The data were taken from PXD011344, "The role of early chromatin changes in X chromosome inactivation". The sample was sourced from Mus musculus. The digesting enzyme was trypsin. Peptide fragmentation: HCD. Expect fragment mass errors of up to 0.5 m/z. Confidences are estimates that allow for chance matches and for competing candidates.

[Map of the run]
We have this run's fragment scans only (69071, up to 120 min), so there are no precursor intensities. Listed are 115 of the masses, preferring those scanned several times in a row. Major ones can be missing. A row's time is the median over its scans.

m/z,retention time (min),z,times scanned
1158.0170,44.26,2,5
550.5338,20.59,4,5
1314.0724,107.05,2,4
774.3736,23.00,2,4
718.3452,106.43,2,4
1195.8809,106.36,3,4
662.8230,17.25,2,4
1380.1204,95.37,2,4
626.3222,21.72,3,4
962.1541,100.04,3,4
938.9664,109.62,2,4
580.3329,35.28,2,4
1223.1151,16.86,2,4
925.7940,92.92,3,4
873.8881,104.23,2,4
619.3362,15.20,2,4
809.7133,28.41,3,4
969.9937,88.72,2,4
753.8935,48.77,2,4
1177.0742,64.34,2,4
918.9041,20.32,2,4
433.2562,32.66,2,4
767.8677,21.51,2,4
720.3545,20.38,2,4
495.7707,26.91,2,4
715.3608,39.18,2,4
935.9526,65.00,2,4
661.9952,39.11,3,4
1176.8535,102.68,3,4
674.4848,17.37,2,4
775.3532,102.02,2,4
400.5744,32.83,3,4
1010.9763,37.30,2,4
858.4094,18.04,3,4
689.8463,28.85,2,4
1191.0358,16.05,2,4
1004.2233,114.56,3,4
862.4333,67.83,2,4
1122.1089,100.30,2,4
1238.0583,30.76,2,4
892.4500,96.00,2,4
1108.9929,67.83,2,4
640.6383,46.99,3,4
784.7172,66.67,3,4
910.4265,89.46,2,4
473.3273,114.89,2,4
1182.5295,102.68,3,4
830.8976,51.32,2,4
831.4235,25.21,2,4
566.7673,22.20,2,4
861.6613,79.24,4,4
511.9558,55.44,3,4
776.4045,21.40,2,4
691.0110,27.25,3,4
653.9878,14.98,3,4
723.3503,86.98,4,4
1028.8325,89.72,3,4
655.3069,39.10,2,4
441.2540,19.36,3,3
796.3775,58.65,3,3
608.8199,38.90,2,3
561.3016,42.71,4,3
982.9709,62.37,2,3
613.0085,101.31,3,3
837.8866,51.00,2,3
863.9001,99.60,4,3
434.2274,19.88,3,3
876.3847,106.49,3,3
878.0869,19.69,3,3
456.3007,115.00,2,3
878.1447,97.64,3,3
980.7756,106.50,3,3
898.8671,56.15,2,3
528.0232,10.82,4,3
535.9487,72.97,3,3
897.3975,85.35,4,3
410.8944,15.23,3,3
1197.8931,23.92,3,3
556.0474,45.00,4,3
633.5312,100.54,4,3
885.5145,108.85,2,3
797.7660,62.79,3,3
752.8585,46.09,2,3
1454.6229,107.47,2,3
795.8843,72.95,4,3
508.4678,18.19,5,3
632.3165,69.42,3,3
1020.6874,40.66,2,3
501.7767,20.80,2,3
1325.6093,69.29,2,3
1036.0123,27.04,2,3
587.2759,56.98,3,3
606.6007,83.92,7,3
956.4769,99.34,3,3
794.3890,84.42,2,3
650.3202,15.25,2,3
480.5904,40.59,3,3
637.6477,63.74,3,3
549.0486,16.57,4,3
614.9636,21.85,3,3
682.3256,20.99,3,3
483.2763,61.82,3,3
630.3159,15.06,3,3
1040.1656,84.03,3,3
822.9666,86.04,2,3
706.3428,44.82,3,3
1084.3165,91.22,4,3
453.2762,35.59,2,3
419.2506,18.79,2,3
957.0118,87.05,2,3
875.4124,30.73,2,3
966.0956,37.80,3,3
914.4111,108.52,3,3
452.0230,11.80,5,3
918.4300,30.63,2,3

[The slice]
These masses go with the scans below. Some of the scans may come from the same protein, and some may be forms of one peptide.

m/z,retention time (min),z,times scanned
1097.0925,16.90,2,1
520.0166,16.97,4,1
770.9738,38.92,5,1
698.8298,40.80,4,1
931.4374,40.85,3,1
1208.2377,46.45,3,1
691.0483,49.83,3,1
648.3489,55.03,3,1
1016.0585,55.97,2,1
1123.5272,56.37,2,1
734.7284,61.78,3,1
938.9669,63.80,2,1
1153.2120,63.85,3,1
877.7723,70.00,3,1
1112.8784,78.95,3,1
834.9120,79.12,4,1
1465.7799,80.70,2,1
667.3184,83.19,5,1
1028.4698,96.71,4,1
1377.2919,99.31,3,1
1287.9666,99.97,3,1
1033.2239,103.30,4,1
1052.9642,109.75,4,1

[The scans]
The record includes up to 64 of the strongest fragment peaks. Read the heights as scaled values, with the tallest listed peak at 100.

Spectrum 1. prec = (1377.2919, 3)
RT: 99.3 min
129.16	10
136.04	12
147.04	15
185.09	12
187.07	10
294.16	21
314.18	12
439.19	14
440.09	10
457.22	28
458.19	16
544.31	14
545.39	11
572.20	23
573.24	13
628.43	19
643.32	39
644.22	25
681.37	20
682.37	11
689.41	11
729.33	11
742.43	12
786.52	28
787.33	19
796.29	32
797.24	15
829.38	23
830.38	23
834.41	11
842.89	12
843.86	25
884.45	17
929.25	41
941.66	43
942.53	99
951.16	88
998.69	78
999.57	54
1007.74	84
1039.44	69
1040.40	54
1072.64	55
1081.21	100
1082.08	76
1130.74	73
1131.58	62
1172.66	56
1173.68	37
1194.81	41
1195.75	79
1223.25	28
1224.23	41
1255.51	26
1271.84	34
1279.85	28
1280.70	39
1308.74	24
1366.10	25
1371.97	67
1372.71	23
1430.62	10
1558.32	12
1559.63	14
Call: DQGSRHDSEQDNSDN(deam)NTIFVQGLGENVTIESVADYFK - 0.35 or DQGSRHDSEQDN(deam)SDNNTIFVQGLGENVTIESVADYFK - 0.35 or DQGSRHDSEQDNSDNNTIFVQGLGENVTIESVADYFK with an M+1 precursor - 0.10 or DQGSRHDSEQ(deam)DNSDNNTIFVQGLGENVTIESVADYFK - 0.05
From: RNA-binding protein FUS (Fus, P56959)
Ions assigned for the leading candidate: b19^2 (1081.21), b18^2 (1007.74), y10 (1172.66), b19-H2O^2 (1072.64), b21^2 (1194.81), y5 (643.32), y10 isotope (1173.68), y11 (1271.84), b7 (796.29), b14^2 or y14^2 (786.52), y3 (457.22), b11 (1255.51), b15^2 (843.86), b24^2 (1308.74), y7 (829.38), y4 (572.20), y2 (294.16), b6 (681.37), b11^2 (628.43), b7 isotope (797.24), y1 (147.04), y28^2 (1559.63), b5 (544.31), y3-H2O (439.19), y6 (742.43), y15^2 (842.89), immonium Y (136.04), b6 isotope (682.37), y1-H2O (129.16)

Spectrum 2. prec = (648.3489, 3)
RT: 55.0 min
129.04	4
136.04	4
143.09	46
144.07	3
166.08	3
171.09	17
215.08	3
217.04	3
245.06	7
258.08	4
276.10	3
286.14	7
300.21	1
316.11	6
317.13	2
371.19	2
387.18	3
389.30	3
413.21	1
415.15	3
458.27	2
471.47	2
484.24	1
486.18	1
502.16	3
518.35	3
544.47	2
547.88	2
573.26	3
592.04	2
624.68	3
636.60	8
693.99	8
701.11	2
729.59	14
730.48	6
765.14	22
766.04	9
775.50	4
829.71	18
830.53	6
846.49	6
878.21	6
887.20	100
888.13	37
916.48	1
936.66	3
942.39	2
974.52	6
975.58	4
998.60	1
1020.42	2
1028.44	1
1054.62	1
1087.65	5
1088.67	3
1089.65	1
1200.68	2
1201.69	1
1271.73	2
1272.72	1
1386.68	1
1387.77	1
Call: AVDEAADALLKAKEELEK - 0.99
From: MICOS complex subunit Mic60 (Immt, Q8CAQ8)
Ions assigned: y16^2 (887.20), a2 (143.09), y14^2 (765.14), y15^2 (829.71), b2 (171.09), y13^2 (729.59), y12^2 (693.99), y11^2 (636.60), b3 (286.14), y7 (846.49), y8 (974.52), y9 (1087.65), y1-H2O (129.04), y8 isotope (975.58), y6 (775.50), a4 (387.18), y9 isotope (1088.67), y17^2 (936.66), y2 (276.10), b4 (415.15), y3 (389.30), y4 (518.35), a5 (458.27), y10 (1200.68), y11 (1271.73), y10 isotope (1201.69), b5 (486.18), y11 isotope (1272.72)

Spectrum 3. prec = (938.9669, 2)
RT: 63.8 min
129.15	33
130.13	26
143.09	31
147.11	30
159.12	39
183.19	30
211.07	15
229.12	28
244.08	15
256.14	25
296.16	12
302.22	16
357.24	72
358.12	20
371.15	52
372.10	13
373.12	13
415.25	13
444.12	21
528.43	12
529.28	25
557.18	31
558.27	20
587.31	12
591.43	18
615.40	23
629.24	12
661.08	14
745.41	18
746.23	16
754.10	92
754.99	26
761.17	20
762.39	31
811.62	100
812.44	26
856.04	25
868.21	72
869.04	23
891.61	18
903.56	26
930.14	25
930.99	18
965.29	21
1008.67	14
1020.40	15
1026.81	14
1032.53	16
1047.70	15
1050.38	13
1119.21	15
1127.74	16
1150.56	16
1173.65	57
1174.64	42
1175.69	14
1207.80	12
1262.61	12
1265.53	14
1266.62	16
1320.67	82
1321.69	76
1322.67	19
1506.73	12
Call: AAIDWFD(-h2o)GKEFSGNPIK - 0.75 or AAIDWFDGKE(-h2o)FSGNPIK - 0.10
From: RNA-binding protein FUS (Fus, P56959)
Ions assigned for the leading candidate: y14^2 (811.62), y13^2 (754.10), y12 (1320.67), y12 isotope (1321.69), y15^2 (868.21), y3 (357.24), y11 (1173.65), b4 (371.15), y11 isotope (1174.64), immonium W (159.12), y1-H2O (129.15), b5 (557.18), b2 (143.09), y7 (762.39), y1 (147.11), y16^2 (903.56), b3 (256.14), a5 (529.28), precursor-H2O^2 (930.14), y6 (615.40), y3 isotope (358.12), y7-NH3 (745.41), y12^2 (661.08), b4 isotope (372.10), y5 (528.43), y13 (1506.73), y11^2 (587.31), b11 (1262.61)

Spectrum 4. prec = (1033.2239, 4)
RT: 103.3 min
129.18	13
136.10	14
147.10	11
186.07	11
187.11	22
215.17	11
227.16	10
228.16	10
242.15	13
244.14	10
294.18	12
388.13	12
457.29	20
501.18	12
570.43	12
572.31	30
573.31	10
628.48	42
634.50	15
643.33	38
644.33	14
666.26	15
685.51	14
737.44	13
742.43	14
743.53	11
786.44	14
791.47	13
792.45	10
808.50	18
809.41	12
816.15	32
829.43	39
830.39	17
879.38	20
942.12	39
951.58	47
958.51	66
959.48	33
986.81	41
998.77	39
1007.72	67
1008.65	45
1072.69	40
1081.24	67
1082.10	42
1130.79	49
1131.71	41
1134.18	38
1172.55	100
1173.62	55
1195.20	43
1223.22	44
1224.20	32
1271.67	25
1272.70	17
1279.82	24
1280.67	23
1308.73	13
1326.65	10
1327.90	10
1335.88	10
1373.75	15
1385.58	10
Call: DQGSRHDSEQDNSDNNTIFVQGLGENVTIESVADYFK with an M+1 precursor - 0.40 or DQGSRHDSEQDNSDN(deam)NTIFVQGLGENVTIESVADYFK - 0.15 or DQGSRHDSEQDN(deam)SDNNTIFVQGLGENVTIESVADYFK - 0.10 or DQGSRHDSEQ(deam)DNSDNNTIFVQGLGENVTIESVADYFK - 0.10
From: RNA-binding protein FUS (Fus, P56959), if the peptide is right
Ions assigned for the leading candidate: y10 (1172.55), b18^2 (1007.72), b19^2 (1081.24), y8 (958.51), y10 isotope (1173.62), b20^2 (1130.79), b11^2 (628.48), b27^3 (986.81), y7 (829.43), y5 (643.33), y8 isotope (959.48), y4 (572.31), y11 (1271.67), y23^2 or b23^2 (1279.82), y3 (457.29), y7 isotope (830.39), y11 isotope (1272.70), immonium Y (136.10), y6 (742.43), b12^2 (685.51), y5 isotope (644.33), b14^2 or y14^2 (786.44), y1-H2O (129.18), b4 (388.13), y2 (294.18), y1 (147.10), y12 (1385.58), b2-NH3 (227.16), b2 (244.14), y4 isotope (573.31)

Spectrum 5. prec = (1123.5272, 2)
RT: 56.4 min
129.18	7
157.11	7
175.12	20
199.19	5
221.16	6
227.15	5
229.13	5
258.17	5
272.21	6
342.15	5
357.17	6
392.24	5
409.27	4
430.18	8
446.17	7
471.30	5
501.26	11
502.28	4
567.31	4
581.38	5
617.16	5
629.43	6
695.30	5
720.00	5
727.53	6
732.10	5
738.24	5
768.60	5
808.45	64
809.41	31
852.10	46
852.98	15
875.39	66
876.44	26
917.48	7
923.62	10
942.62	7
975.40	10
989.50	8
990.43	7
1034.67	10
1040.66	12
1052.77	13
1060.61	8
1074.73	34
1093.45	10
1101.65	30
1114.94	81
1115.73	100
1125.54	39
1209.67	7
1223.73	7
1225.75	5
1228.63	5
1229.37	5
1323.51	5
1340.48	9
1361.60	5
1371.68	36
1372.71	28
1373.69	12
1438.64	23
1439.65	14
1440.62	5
Call: RSQEQMDSFTLDINTAYAR - 0.99
From: MICOS complex subunit Mic60 (Immt, Q8CAQ8)
Ions assigned: precursor-H2O^2 (1114.94), b7 (875.39), y7 (808.45), y12 (1371.68), y7 isotope (809.41), y12 isotope (1372.71), b7 isotope (876.44), b12 (1438.64), y1 (175.12), b12 isotope (1439.65), b4 (501.26), y8 (923.62), a1 (129.18), y1-H2O (157.11), b5 (629.43), y3-NH3 (392.24), y6 (695.30), b11 (1323.51), b2-NH3 (227.15), y2-NH3 (229.13), y5 (581.38), b4 isotope (502.28), y3 (409.27)

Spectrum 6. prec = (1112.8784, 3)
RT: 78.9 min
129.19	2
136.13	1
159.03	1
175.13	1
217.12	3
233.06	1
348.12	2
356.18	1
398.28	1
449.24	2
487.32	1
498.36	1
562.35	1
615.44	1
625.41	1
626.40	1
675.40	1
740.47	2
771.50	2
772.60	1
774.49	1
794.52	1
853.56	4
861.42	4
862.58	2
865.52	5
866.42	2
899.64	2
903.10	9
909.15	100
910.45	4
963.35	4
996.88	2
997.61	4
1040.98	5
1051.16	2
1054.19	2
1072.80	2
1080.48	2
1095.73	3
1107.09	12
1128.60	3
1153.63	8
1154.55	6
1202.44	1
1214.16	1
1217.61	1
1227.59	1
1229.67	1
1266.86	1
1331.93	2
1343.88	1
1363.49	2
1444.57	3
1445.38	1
Call: SEMTPEELQKREEEEFN(deam)TGPLSVLTQSVK - 0.30 or SEMTPEELQKREEEEFNTGPLSVLTQSVK with an M+1 precursor - 0.25 or SEMTPEELQ(deam)KREEEEFNTGPLSVLTQSVK - 0.20 or SEMTPEELQKR(cit)EEEEFNTGPLSVLTQSVK - 0.15
From: Small nuclear ribonucleoprotein Sm D2 (Snrpd2, P62317)
Ions assigned for the leading candidate: precursor-H2O^3 (1107.09), y27^3 (1040.98), y8 (861.42), y25^2 (1444.57), b2 (217.12), y11 (1128.60), b16^2 (996.88), b4 (449.24), y1-H2O (129.19), y8 isotope (862.58)

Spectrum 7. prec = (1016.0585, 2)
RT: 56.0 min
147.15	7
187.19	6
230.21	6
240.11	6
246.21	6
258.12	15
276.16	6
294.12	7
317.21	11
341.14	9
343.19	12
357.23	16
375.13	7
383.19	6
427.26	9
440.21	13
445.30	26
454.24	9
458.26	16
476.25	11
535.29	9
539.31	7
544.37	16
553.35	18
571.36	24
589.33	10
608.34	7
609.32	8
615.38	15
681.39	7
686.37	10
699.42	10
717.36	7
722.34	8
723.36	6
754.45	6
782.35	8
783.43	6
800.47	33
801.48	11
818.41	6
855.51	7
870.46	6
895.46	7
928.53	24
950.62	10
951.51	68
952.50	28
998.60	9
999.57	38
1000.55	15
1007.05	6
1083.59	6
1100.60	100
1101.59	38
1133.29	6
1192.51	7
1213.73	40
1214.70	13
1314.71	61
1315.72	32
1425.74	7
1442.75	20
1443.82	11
Call: TSSVTLQTITAQNAAVQAVK - 0.99
From: MICOS complex subunit Mic60 (Immt, Q8CAQ8)
Ions assigned: y11 (1100.60), y13 (1314.71), y12 (1213.73), y10 (999.57), y11 isotope (1101.59), y8 (800.47), y13 isotope (1315.72), y4 (445.30), b6-H2O (571.36), y9 (928.53), y14 (1442.75), y5 (544.37), b5-H2O (458.26), b4-H2O (357.23), y6 (615.38), y10 isotope (1000.55), b3-H2O (258.12), y12 isotope (1214.70), y14 isotope (1443.82), y3 (317.21), b5 (476.25), y7 (686.37), b7-H2O (699.42), b6 (589.33), y4-H2O (427.26), b7 (717.36), y14-NH3 (1425.74), b4 (375.13), y1 (147.15), precursor-H2O^2 (1007.05), b8 (818.41), y2 (246.21), b3 (276.16), y11-NH3 (1083.59)

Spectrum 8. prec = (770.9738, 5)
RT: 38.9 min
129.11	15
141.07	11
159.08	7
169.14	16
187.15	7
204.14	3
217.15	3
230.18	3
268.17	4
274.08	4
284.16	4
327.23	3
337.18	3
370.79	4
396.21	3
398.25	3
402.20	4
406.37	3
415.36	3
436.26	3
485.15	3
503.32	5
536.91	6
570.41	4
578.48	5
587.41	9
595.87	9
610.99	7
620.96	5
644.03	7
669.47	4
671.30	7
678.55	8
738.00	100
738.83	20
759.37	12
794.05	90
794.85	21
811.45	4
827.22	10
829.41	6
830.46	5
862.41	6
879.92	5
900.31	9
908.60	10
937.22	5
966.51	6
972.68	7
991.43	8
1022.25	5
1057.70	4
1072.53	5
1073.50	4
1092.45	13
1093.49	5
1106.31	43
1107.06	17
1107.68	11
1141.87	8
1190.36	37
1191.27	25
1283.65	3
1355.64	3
Call: TKGDTPASAAGDTLSVPAPAVQHEDTIKTECPNTNEGK - 0.99
From: a variant or close relative of MICOS complex subunit Mic60 (Immt, Q8CAQ8)
Ions assigned: y20^3 (738.00), y22^3 (794.05), y20^2 (1106.31), y22^2 (1190.36), y1-H2O (129.11), y10 (1092.45), y7 (759.37), y16^2 (908.60), b13^2 (587.41), b10 (900.31), y9 (991.43), b7 (671.30), y2-NH3 (187.15), b12^2 (536.91), b9 (829.41), y8 (862.41), y10 isotope (1093.49), b5 (503.32), b12 (1072.53), y19^2 (1057.70), b9-H2O (811.45), b4 (402.20), b12 isotope (1073.50), b2 (230.18), b15-H2O (1355.64), b9^2 (415.36), y2 (204.14), b5-H2O (485.15)

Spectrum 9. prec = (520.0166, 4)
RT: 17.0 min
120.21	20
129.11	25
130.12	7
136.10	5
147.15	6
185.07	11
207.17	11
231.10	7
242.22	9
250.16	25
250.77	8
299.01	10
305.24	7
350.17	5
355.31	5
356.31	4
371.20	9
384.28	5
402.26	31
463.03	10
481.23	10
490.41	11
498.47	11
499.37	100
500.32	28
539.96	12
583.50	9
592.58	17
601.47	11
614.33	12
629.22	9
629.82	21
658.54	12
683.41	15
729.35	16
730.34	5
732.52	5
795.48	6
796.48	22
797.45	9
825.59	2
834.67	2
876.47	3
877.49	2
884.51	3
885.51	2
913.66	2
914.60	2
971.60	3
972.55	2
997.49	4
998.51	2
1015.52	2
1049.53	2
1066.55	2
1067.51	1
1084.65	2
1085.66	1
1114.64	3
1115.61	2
Call: ETGKLKGEATVSFDDPPSAK - 0.99
From: RNA-binding protein FUS (Fus, P56959)
Ions assigned: y5 (499.37), y4 (402.26), y5 isotope (500.32), y1-H2O (129.11), y5^2 (250.16), immonium F (120.21), b12-H2O^2 (592.58), y7 (729.35), y6 (614.33), b12^2 (601.47), y5-H2O (481.23), b2 (231.10), y3 (305.24), y1 (147.15), y7 isotope (730.34), b14^2 (732.52), y4-H2O (384.28), b10-H2O (997.49), b11 (1114.64), y8 (876.47), b8-H2O (825.59), b11 isotope (1115.61), b9 (914.60), b10 (1015.52)

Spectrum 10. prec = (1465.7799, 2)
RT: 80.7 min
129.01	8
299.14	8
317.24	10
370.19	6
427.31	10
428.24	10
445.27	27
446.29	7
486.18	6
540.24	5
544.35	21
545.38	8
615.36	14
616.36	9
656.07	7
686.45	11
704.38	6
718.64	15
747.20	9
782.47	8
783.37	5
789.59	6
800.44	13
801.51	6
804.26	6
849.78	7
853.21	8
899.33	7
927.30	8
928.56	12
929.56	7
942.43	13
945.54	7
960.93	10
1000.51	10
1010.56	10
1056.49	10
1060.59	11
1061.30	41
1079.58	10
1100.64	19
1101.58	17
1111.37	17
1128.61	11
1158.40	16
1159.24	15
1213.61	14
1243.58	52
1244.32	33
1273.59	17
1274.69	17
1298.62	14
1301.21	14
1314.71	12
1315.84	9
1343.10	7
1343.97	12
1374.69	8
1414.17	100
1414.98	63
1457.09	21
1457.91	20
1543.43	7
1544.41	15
Relative to scan 7, the neutral mass is about 899.44 Da heavier. The peaks in common include scan 7's y5, y6, y7, y8, y9, y11, y12 and y13.
Call: SLEDALNRTSSVTLQ(deam)TITAQNAAVQAVK - 0.55 or SLEDALNRTSSVTLQTITAQ(deam)NAAVQAVK - 0.30
From: MICOS complex subunit Mic60 (Immt, Q8CAQ8)
Ions assigned for the leading candidate: y24^2 or b24^2 (1243.58), y4 or b4 (445.27), y5 (544.35), precursor-H2O^2 (1457.09), y11 (1100.64), b12 isotope (1274.69), b12 (1273.59), y12 (1213.61), y6 (615.36), y25^2 (1301.21), y8 (800.44), y9 (928.56), y13 (1314.71), y7 (686.45), y4-H2O or b4-H2O (427.31), y3 (317.24), b9 (1000.51), y13 isotope (1315.84), y3-H2O (299.14), y1-H2O (129.01), b13 (1374.69), y5 isotope (545.38), y8-H2O (782.47), b26^2 (1343.10), y9 isotope (929.56), b8 (899.33), y8 isotope (801.51)

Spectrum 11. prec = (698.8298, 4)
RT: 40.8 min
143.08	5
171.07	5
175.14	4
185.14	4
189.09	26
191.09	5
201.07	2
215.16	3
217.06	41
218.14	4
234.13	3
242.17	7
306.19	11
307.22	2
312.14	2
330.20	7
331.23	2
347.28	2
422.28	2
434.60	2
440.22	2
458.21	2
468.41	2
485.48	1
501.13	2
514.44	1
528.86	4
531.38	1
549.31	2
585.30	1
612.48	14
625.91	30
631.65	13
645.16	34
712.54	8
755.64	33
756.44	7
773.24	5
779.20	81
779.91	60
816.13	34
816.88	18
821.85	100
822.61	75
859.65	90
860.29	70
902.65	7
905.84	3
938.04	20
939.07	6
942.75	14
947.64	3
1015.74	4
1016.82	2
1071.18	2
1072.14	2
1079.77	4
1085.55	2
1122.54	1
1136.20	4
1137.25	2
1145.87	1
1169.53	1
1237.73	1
Call: SEIQAEQDRKVEEVRDAMENEMR - 0.99
From: MICOS complex subunit Mic60 (Immt, Q8CAQ8)
Ions assigned: b14^2 or y20^3 (821.85), y21^3 or y14-H2O^2 (859.65), y19^3 (779.20), b2 (217.06), y10^2 (625.91), a2 (189.09), y15^3 (631.65), y2 (306.19), y17^3 (712.54), b3 (330.20), y22^3 (902.65), y1 (175.14), b4 (458.21)

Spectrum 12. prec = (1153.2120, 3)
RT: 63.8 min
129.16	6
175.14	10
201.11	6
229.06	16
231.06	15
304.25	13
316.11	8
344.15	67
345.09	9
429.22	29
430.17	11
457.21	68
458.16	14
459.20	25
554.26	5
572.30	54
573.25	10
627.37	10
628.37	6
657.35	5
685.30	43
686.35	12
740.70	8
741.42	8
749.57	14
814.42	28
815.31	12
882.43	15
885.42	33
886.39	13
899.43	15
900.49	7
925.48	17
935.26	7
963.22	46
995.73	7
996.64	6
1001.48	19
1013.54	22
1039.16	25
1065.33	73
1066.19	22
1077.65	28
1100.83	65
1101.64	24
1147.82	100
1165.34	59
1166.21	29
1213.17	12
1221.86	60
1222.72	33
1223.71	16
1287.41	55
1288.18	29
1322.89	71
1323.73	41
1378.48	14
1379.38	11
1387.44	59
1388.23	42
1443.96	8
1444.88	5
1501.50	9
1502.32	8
Call: (ac)-ADDIDIEAMLEAPYKKDENKLNSANGHEER - 0.99
From: RNA-binding protein 39 (Rbm39, Q8VH51)
Ions assigned: y18^2 (1065.33), y23^2 (1322.89), b4 (457.21), b3 (344.15), y19^2 (1100.83), y21^2 (1221.86), y20^2 (1165.34), y24^2 (1387.44), y22^2 (1287.41), b5 (572.30), y25^3 (963.22), b6 (685.30), b8 (885.42), a4 (429.22), b7 (814.42), y27^3 (1039.16), y9 (1013.54), y26^3 (1001.48), y24^3 (925.48), b2 (229.06), y8-NH3 or y23^3 (882.43), y8 (899.43), y13^2 (749.57), b4 isotope (458.16), y2 (304.25), b8 isotope (886.39), b7 isotope (815.31), b6 isotope (686.35), b5 isotope (573.25), y5 (627.37), y1 (175.14), y26^2 (1501.50), y6 (741.42), a3 (316.11), y25^2 (1443.96), y8 isotope (900.49), y16^2 (935.26), a2 (201.11), b5-H2O (554.26), a6 (657.35)

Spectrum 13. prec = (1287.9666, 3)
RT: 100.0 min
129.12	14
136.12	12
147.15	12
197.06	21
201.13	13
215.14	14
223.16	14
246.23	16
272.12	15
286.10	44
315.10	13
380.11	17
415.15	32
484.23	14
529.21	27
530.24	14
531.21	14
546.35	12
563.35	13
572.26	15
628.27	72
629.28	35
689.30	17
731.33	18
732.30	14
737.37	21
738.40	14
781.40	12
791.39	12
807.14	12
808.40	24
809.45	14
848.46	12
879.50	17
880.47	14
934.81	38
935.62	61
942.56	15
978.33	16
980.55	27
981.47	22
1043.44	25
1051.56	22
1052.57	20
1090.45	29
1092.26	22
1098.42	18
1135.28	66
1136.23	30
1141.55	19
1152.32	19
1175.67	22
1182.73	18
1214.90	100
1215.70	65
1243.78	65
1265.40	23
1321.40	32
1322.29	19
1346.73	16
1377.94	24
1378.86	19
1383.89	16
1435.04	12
Call: (ac)-TAAENVCYTLINVPMDSEPPSEISLKNDLEKGDVK - 0.40
From: Coatomer subunit beta (Copb1, Q9JIF7), if the peptide is right
Ions assigned: y22^2 (1214.90), b6 (628.27), b3 (286.10), y17^2 (934.81), b6 isotope (629.28), b4 (415.15), y24^2 (1321.40), b10-H2O (1090.45), b5 (529.21), y19^2 (1043.44), y25^2 (1377.94), b2-H2O (197.06), b7 (731.33), y2 (246.23), b9-NH3 (978.33), b2 (215.14), y1-H2O (129.12), y5 (546.35), y1 (147.15), immonium Y (136.12)

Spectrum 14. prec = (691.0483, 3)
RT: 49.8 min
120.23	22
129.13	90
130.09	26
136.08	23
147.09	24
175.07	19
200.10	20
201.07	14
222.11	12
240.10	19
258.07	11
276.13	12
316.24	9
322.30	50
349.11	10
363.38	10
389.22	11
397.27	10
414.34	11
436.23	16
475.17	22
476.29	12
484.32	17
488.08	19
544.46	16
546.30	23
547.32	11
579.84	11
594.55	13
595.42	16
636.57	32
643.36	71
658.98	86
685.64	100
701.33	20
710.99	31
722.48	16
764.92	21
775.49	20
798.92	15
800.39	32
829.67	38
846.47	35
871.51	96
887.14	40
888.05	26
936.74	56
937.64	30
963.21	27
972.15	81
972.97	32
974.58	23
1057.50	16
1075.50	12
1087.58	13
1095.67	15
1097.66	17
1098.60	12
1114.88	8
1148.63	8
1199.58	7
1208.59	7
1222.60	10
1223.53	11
Compared with scan 2, this peptide measures about 128.10 Da heavier. Shared peaks include that scan's y7, y8, y9, y11^2, y14^2, y15^2, y16^2 and y17^2. Shifted by that mass: scan 2's b3 to 414.34 (b4 here).
Call: KAVDEAADALLKAKEELEK - 0.99
From: MICOS complex subunit Mic60 (Immt, Q8CAQ8)
Ions assigned: b9 (871.51), y1-H2O (129.13), y18^2 (972.15), y17^2 (936.74), y16^2 (887.14), y15^2 (829.67), y7 (846.47), y11^2 (636.57), b8 (800.39), b18^2 or y18-H2O^2 (963.21), y1 (147.09), y8 (974.58), y14^2 (764.92), y6 (775.49), b2 (200.10), y8^2 (488.08), b11 (1097.66), b9^2 (436.23), y9^2 (544.46), y9 (1087.58), y2 (276.13), b11 isotope (1098.60), y3 (389.22), b4 (414.34), y9^3 (363.38), b4-NH3 (397.27), b12-NH3 (1208.59)

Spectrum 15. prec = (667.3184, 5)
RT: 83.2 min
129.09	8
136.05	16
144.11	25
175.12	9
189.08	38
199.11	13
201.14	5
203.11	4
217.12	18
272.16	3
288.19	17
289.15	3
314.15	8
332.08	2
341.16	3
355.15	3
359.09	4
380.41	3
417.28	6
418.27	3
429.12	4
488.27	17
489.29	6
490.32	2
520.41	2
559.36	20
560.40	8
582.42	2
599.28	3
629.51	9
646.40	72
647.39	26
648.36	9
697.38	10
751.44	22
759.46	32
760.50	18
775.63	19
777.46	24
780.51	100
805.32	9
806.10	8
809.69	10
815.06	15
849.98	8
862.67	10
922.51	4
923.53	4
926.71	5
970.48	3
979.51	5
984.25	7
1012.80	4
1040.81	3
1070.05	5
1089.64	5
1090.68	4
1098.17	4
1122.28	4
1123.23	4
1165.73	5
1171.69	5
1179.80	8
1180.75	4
Call: DTDSEEEIREAFRVFDKDGNGYISAAELR - 0.99
From: Calmodulin-1 (Calm1, P0DP26)
Ions assigned: y6 (646.40), a2 (189.08), y7 (759.46), y6 isotope (647.39), y5 (559.36), b2 (217.12), y7 isotope (760.50), y4 (488.27), y2 (288.19), immonium Y (136.05), b2-H2O (199.11), y13^2 (697.38), y1 (175.12), y5 isotope (560.40), b3-H2O (314.15), y4 isotope (489.29), y3 (417.28), y9 (979.51), y8 (922.51), b16^2 (970.48), y7^2 (380.41), b3 (332.08)

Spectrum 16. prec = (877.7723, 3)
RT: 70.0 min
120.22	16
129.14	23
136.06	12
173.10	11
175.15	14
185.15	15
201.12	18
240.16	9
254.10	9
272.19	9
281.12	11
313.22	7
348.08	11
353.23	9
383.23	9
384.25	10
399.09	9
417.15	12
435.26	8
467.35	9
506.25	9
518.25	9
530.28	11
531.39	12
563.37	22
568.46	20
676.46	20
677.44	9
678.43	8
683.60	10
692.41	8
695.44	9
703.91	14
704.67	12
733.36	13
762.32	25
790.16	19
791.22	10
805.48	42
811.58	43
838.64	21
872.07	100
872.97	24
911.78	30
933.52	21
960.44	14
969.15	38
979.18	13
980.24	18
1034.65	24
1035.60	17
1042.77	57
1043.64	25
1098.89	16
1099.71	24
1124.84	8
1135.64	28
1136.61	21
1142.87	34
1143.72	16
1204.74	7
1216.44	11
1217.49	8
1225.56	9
Call: EAFSLFDKDGDGTITTKELGTVMR - 0.99
From: Calmodulin-1 (Calm1, P0DP26)
Ions assigned: precursor-H2O^3 (872.07), y19^2 (1042.77), y22^3 (811.58), y7 (805.48), y18^2 (969.15), y21^2 (1142.87), y17^2 (911.78), y10 (1135.64), y21^3 (762.32), y9 (1034.65), y5 (563.37), y10 isotope (1136.61), y8 (933.52), y16-H2O^2 (838.64), y10^2 (568.46), y6 (676.46), y15^2 (790.16), b2 (201.12), y9 isotope (1035.60), immonium F (120.22), y13^2 (703.91), y1 (175.15), y20^3 (733.36), b5-H2O (530.28), a2 (173.10), y22^2 (1216.44), y8^2 (467.35), y6 isotope (677.44), y4 (506.25), b11 (1225.56), b4 (435.26), b13^2 (692.41)

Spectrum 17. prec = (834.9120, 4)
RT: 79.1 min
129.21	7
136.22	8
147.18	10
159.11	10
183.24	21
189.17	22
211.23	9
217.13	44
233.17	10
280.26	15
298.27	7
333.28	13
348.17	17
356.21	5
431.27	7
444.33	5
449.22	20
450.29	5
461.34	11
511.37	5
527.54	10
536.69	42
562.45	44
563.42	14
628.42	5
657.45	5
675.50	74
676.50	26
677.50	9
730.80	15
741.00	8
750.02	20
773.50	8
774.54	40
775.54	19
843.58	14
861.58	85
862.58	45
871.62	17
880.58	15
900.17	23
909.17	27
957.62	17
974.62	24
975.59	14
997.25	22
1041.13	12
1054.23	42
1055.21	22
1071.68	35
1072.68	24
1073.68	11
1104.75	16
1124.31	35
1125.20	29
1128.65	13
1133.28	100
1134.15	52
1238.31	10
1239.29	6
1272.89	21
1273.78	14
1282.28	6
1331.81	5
Call: SEMTPEELQKREEEEFNTGPLSVLTQSVK with an M+1 precursor - 0.45 or SEMTPEELQ(deam)KREEEEFNTGPLSVLTQSVK - 0.25 or SEMTPEELQKREEEEFN(deam)TGPLSVLTQSVK - 0.10
From: Small nuclear ribonucleoprotein Sm D2 (Snrpd2, P62317), if the peptide is right
Ions assigned for the leading candidate: b19^2 (1133.28), y8 (861.58), y6 (675.50), y8 isotope (862.58), b2 (217.13), y5 (562.45), b17^2 (1054.23), y10^2 (536.69), y7 (774.54), y10 (1071.68), b19-H2O^2 (1124.31), y6 isotope (676.50), y9 (974.62), y10 isotope (1072.68), b16^2 or y26^3 (997.25), a2 (189.17), b4 (449.22), y7 isotope (775.54), y9-NH3 (957.62), b3 (348.17), b18^2 (1104.75), y8-H2O (843.58), y5 isotope (563.42), y9 isotope (975.59), y3 (333.28), y11 (1128.65), y4 (461.34), b21^2 (1238.31), y1 (147.18), y1-H2O (129.21), y4-NH3 (444.33), b4 isotope (450.29), y6-H2O (657.45)

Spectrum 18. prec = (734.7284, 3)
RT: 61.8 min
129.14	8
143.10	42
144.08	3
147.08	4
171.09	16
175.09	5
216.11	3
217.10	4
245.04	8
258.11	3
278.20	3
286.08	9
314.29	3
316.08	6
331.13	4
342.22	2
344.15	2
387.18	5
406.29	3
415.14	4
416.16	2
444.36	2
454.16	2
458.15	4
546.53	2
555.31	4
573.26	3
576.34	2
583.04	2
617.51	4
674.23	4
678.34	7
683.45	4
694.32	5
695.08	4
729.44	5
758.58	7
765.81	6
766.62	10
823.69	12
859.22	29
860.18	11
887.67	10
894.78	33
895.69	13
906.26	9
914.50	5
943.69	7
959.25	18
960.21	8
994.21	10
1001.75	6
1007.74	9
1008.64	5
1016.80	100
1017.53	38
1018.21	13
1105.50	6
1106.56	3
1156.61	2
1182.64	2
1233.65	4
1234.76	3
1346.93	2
Relative to scan 2, this peptide measures about 259.14 Da heavier. Recurring here: that scan's b2, b3 and b4. Moved by the same mass, divided by the ion's charge: scan 2's y7 to 1105.50 (y9 here), y8 to 1233.65 (y10 here), y11^2 to 765.81 (y13^2 here), y12^2 to 823.69 (y14^2 here), y13^2 to 859.22 (y15^2 here).
Call: AVDEAADALLKAKEELEKMK - 0.99
From: MICOS complex subunit Mic60 (Immt, Q8CAQ8)
Ions assigned: y18^2 (1016.80), a2 (143.10), y8-NH3 (1017.53), y16^2 (894.78), y15^2 (859.22), y17^2 (959.25), b2 (171.09), y14^2 (823.69), y7 (906.26), y18-H2O^2 (1007.74), b3 (286.08), y1-H2O (129.14), y9 (1105.50), y13^2 (765.81), y1 (147.08), y10 (1233.65), y10^2 (617.51), b4 (415.14), y3 (406.29), y2 (278.20), a3 (258.11), y9 isotope (1106.56), y10 isotope (1234.76)

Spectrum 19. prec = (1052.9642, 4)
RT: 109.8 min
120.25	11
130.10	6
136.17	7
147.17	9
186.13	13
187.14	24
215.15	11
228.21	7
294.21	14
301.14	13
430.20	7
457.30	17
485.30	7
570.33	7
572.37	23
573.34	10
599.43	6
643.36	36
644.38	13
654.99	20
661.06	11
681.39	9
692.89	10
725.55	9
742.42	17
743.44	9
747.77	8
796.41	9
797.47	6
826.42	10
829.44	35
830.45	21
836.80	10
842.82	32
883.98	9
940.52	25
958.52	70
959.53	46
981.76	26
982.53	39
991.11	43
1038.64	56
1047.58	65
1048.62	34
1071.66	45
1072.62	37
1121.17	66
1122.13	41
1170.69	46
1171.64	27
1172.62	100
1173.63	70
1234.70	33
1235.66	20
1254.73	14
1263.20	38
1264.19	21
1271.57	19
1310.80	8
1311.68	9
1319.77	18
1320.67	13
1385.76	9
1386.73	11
Call: DQGSRHDSEQDNS(ph)DNNTIFVQGLGENVTIESVADYFK - 0.35 or DQGSRHDS(ph)EQDNSDNNTIFVQGLGENVTIESVADYFK - 0.30 or DQGS(ph)RHDSEQDNSDNNTIFVQGLGENVTIESVADYFK - 0.20 or DQGSRHDSEQDNSDNNT(ph)IFVQGLGENVTIESVADYFK - 0.10
From: RNA-binding protein FUS (Fus, P56959)
Ions assigned for the leading candidate: y10 (1172.62), y8 (958.52), y10 isotope (1173.63), b19^2 (1121.17), b18^2 (1047.58), b18-H2O^2 (1038.64), b20^2 (1170.69), y8 isotope (959.53), y9 (1071.66), b17^2 (991.11), b22^2 (1263.20), y9 isotope (1072.62), y5 (643.36), y7 (829.44), b21^2 (1234.70), b22^3 or y15^2 (842.82), y8-H2O or b16^2 (940.52), y4 (572.37), y7 isotope (830.45), y11 (1271.57), b23^2 (1319.77), y3 (457.30), y6 (742.42), y11-NH3 or b22-NH3^2 (1254.73), y2 (294.21), y5 isotope (644.38), b3 (301.14), immonium F (120.25), y4 isotope (573.34), b14^2 (826.42), y1 (147.17), y6 isotope (743.44), b6 (681.39), y12 (1385.76), b7 (796.41), b23-H2O^2 (1310.80), immonium Y (136.17), y1-NH3 (130.10)

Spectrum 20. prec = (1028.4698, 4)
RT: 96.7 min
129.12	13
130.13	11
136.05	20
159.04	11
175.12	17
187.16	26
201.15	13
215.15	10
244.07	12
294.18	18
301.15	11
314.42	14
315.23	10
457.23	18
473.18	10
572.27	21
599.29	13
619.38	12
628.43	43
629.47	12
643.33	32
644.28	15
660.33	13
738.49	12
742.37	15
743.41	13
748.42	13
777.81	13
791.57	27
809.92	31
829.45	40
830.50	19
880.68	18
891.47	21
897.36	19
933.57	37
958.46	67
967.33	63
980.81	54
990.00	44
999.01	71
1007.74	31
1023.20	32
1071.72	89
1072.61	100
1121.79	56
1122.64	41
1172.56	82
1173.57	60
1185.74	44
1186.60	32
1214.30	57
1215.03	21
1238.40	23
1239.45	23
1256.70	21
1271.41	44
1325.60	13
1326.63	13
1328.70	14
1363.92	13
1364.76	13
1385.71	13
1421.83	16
Call: DQGSRHDSEQDNSD(-h2o)NNTIFVQGLGENVTIESVADYFK - 0.15 or DQGSRHDSEQDNS(-h2o)DNNTIFVQGLGENVTIESVADYFK - 0.15 or DQGSRHD(-h2o)SEQDNSDNNTIFVQGLGENVTIESVADYFK - 0.10 or DQGS(-h2o)RHDSEQDNSDNNTIFVQGLGENVTIESVADYFK - 0.10
From: RNA-binding protein FUS (Fus, P56959), if the peptide is right
Ions assigned for the leading candidate: y9 or b19^2 (1071.72), y10 (1172.56), y8 (958.46), y10 isotope (1173.57), b22^2 (1214.30), b20^2 (1121.79), b27^3 (980.81), b21^2 (1185.74), b11^2 (628.43), y7 (829.45), y5 (643.33), b22^3 (809.92), b11-NH3 (1238.40), b16^2 (891.47), y4 (572.27), immonium Y (136.05), y7 isotope (830.50), y2 (294.18), y3 (457.23), y6 (742.37), y5 isotope (644.28), y12 (1385.71), y1-H2O (129.12), b25^2 (1363.92), b2 (244.07), b3 (301.15)

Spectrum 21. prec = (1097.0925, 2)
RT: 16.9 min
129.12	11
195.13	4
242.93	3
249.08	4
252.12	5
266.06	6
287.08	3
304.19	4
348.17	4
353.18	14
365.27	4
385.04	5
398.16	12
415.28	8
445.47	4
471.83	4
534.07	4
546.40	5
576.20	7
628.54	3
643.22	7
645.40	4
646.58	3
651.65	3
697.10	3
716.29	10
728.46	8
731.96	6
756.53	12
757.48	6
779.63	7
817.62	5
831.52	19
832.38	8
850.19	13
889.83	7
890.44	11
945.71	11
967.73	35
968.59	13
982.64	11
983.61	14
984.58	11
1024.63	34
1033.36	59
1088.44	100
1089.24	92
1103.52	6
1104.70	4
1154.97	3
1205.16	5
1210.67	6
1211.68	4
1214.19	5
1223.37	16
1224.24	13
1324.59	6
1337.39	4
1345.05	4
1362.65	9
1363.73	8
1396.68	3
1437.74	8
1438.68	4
Call: KTGQPMINLYTDRETGKLK - 0.99
From: RNA-binding protein FUS (Fus, P56959)
Ions assigned: precursor-H2O^2 (1088.44), y18^2 (1033.36), b17^2 (967.73), y7 (831.52), b9 (983.61), b7 (756.53), b4-NH3 (398.16), y17^2 (982.64), y1-H2O (129.12), b9 isotope (984.58), y15^2 (890.44), b12 (1362.65), y7 isotope (832.38), b12 isotope (1363.73), a7 (728.46), y12 (1437.74), b4 (415.28), b6 (643.22), y10 (1210.67), b7 isotope (757.48), y5 (546.40), y4 (445.47), y10 isotope (1211.68), y12 isotope (1438.68), b3 (287.08)

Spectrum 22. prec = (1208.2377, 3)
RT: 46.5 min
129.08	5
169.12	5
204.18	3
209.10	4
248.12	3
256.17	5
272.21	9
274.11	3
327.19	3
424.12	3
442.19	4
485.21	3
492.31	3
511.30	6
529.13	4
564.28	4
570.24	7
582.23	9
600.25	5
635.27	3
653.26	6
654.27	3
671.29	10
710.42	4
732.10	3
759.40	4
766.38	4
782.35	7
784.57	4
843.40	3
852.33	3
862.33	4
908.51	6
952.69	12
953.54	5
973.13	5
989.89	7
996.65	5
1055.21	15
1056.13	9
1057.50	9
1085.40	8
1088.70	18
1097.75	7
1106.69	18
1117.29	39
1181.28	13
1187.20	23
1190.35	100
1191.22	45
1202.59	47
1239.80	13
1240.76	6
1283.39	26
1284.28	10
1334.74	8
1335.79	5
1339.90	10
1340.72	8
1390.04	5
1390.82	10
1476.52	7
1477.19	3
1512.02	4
Call: GDTPASAAGDTLSVPAPAVQHEDTIKTECPNTNEGK with an M+1 precursor - 0.55 or GDTPASAAGDTLSVPAPAVQ(deam)HEDTIKTECPNTNEGK - 0.30
From: a variant or close relative of MICOS complex subunit Mic60 (Immt, Q8CAQ8)
Ions assigned for the leading candidate: y22^2 (1190.35), y33^3 (1117.29), y24^2 (1283.39), y31-H2O^3 or y31-NH3^3 (1055.21), y23^2 (1239.80), y22-H2O^2 (1181.28), y25^2 (1339.90), b8 (671.29), b12 or y19^2 (1057.50), b7-H2O (582.23), y28^2 (1476.52), y16^2 (908.51), b8-H2O (653.26), b6-H2O (511.30), b7 (600.25), b3-H2O (256.17), y1-H2O (129.08), y29^2 (1512.02), y8 (862.33), y7 (759.40), b5 (442.19), b9-H2O (710.42), b6 (529.13), b8-H2O isotope (654.27), b5-H2O (424.12), b10 (843.40), b3 (274.11), y2 (204.18)

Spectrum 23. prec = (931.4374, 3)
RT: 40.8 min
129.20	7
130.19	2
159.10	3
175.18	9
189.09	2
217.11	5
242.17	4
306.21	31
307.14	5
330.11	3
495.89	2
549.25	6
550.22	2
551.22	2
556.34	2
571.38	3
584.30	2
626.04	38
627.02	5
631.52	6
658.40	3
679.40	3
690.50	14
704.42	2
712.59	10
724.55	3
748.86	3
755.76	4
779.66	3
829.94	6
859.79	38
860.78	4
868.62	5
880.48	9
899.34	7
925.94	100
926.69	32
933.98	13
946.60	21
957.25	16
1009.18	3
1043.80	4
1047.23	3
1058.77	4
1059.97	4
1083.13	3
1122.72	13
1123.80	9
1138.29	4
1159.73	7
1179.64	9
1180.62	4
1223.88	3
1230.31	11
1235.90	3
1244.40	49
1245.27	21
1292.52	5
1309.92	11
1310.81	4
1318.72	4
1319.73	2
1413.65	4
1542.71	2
Same neutral mass as scan 11, in a different charge state and at about the same time. Shared peaks include that scan's b2, b3, y1, y2, y10^2, y15^3 and y17^3.
Call: SEIQAEQDRKVEEVRDAMENEMR - 0.99
From: MICOS complex subunit Mic60 (Immt, Q8CAQ8)
Ions assigned: b21^2 (1244.40), y21^3 (859.79), y10^2 (626.04), y2 (306.21), y15^2 (946.60), b16^2 (957.25), y11^2 (690.50), b19^2 (1122.72), b22^2 (1309.92), y17^3 (712.59), y1 (175.18), b20^2 (1179.64), y7 (880.48), y15^3 (631.52), y4 (549.25), y14^2 (868.62), b2 (217.11), b12 (1413.65), b3 (330.11), b6 (658.40), y4 isotope (550.22), a2 (189.09), b13 (1542.71)

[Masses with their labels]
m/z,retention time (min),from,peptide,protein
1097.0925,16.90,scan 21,KTGQPMINLYTDRETGKLK,Fus
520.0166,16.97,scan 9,ETGKLKGEATVSFDDPPSAK,Fus
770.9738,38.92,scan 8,TKGDTPASAAGDTLSVPAPAVQHEDTIKTECPNTNEGK,a variant or close relative of Immt
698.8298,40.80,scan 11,SEIQAEQDRKVEEVRDAMENEMR,Immt
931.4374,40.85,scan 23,SEIQAEQDRKVEEVRDAMENEMR,Immt
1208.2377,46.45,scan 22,GDTPASAAGDTLSVPAPAVQHEDTIKTECPNTNEGK with an M+1 precursor (uncertain),a variant or close relative of Immt
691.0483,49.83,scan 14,KAVDEAADALLKAKEELEK,Immt
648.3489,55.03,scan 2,AVDEAADALLKAKEELEK,Immt
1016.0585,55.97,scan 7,TSSVTLQTITAQNAAVQAVK,Immt
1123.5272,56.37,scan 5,RSQEQMDSFTLDINTAYAR,Immt
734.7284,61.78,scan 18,AVDEAADALLKAKEELEKMK,Immt
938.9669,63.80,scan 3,AAIDWFD(-h2o)GKEFSGNPIK (site uncertain),Fus
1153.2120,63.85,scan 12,(ac)-ADDIDIEAMLEAPYKKDENKLNSANGHEER,Rbm39
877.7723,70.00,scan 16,EAFSLFDKDGDGTITTKELGTVMR,Calm1
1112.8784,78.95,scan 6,SEMTPEELQKREEEEFN(deam)TGPLSVLTQSVK (modification uncertain),Snrpd2
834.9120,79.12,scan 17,SEMTPEELQKREEEEFNTGPLSVLTQSVK with an M+1 precursor (only a guess),"Snrpd2, if the peptide is right"
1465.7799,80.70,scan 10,SLEDALNRTSSVTLQ(deam)TITAQNAAVQAVK (site uncertain),Immt
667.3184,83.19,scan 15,DTDSEEEIREAFRVFDKDGNGYISAAELR,Calm1
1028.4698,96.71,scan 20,DQGSRHDSEQDNSD(-h2o)NNTIFVQGLGENVTIESVADYFK (only a guess),"Fus, if the peptide is right"
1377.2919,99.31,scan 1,DQGSRHDSEQDNSDN(deam)NTIFVQGLGENVTIESVADYFK (modification uncertain),Fus
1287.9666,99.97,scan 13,(ac)-TAAENVCYTLINVPMDSEPPSEISLKNDLEKGDVK (only a guess),"Copb1, if the peptide is right"
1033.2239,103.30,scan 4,DQGSRHDSEQDNSDNNTIFVQGLGENVTIESVADYFK with an M+1 precursor (only a guess),"Fus, if the peptide is right"
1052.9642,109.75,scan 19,DQGSRHDSEQDNS(ph)DNNTIFVQGLGENVTIESVADYFK (site uncertain),Fus

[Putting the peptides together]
- Scans 1, 3, 9, 19 and 21: 4 peptides of RNA-binding protein FUS (Fus, P56959). These scans cover residues 263-299 and 309-358 of its 518 residues. Scans 4 and 20 may belong here too.
- Scans 2, 5, 7, 8, 10, 11, 14, 18, 22 and 23: 9 peptides of MICOS complex subunit Mic60 (Immt, Q8CAQ8) or of its close relatives.
- Scans 15 and 16: 2 peptides of Calmodulin-1 (Calm1, P0DP26). These scans cover residues 15-38 and 79-107 of its 149 residues.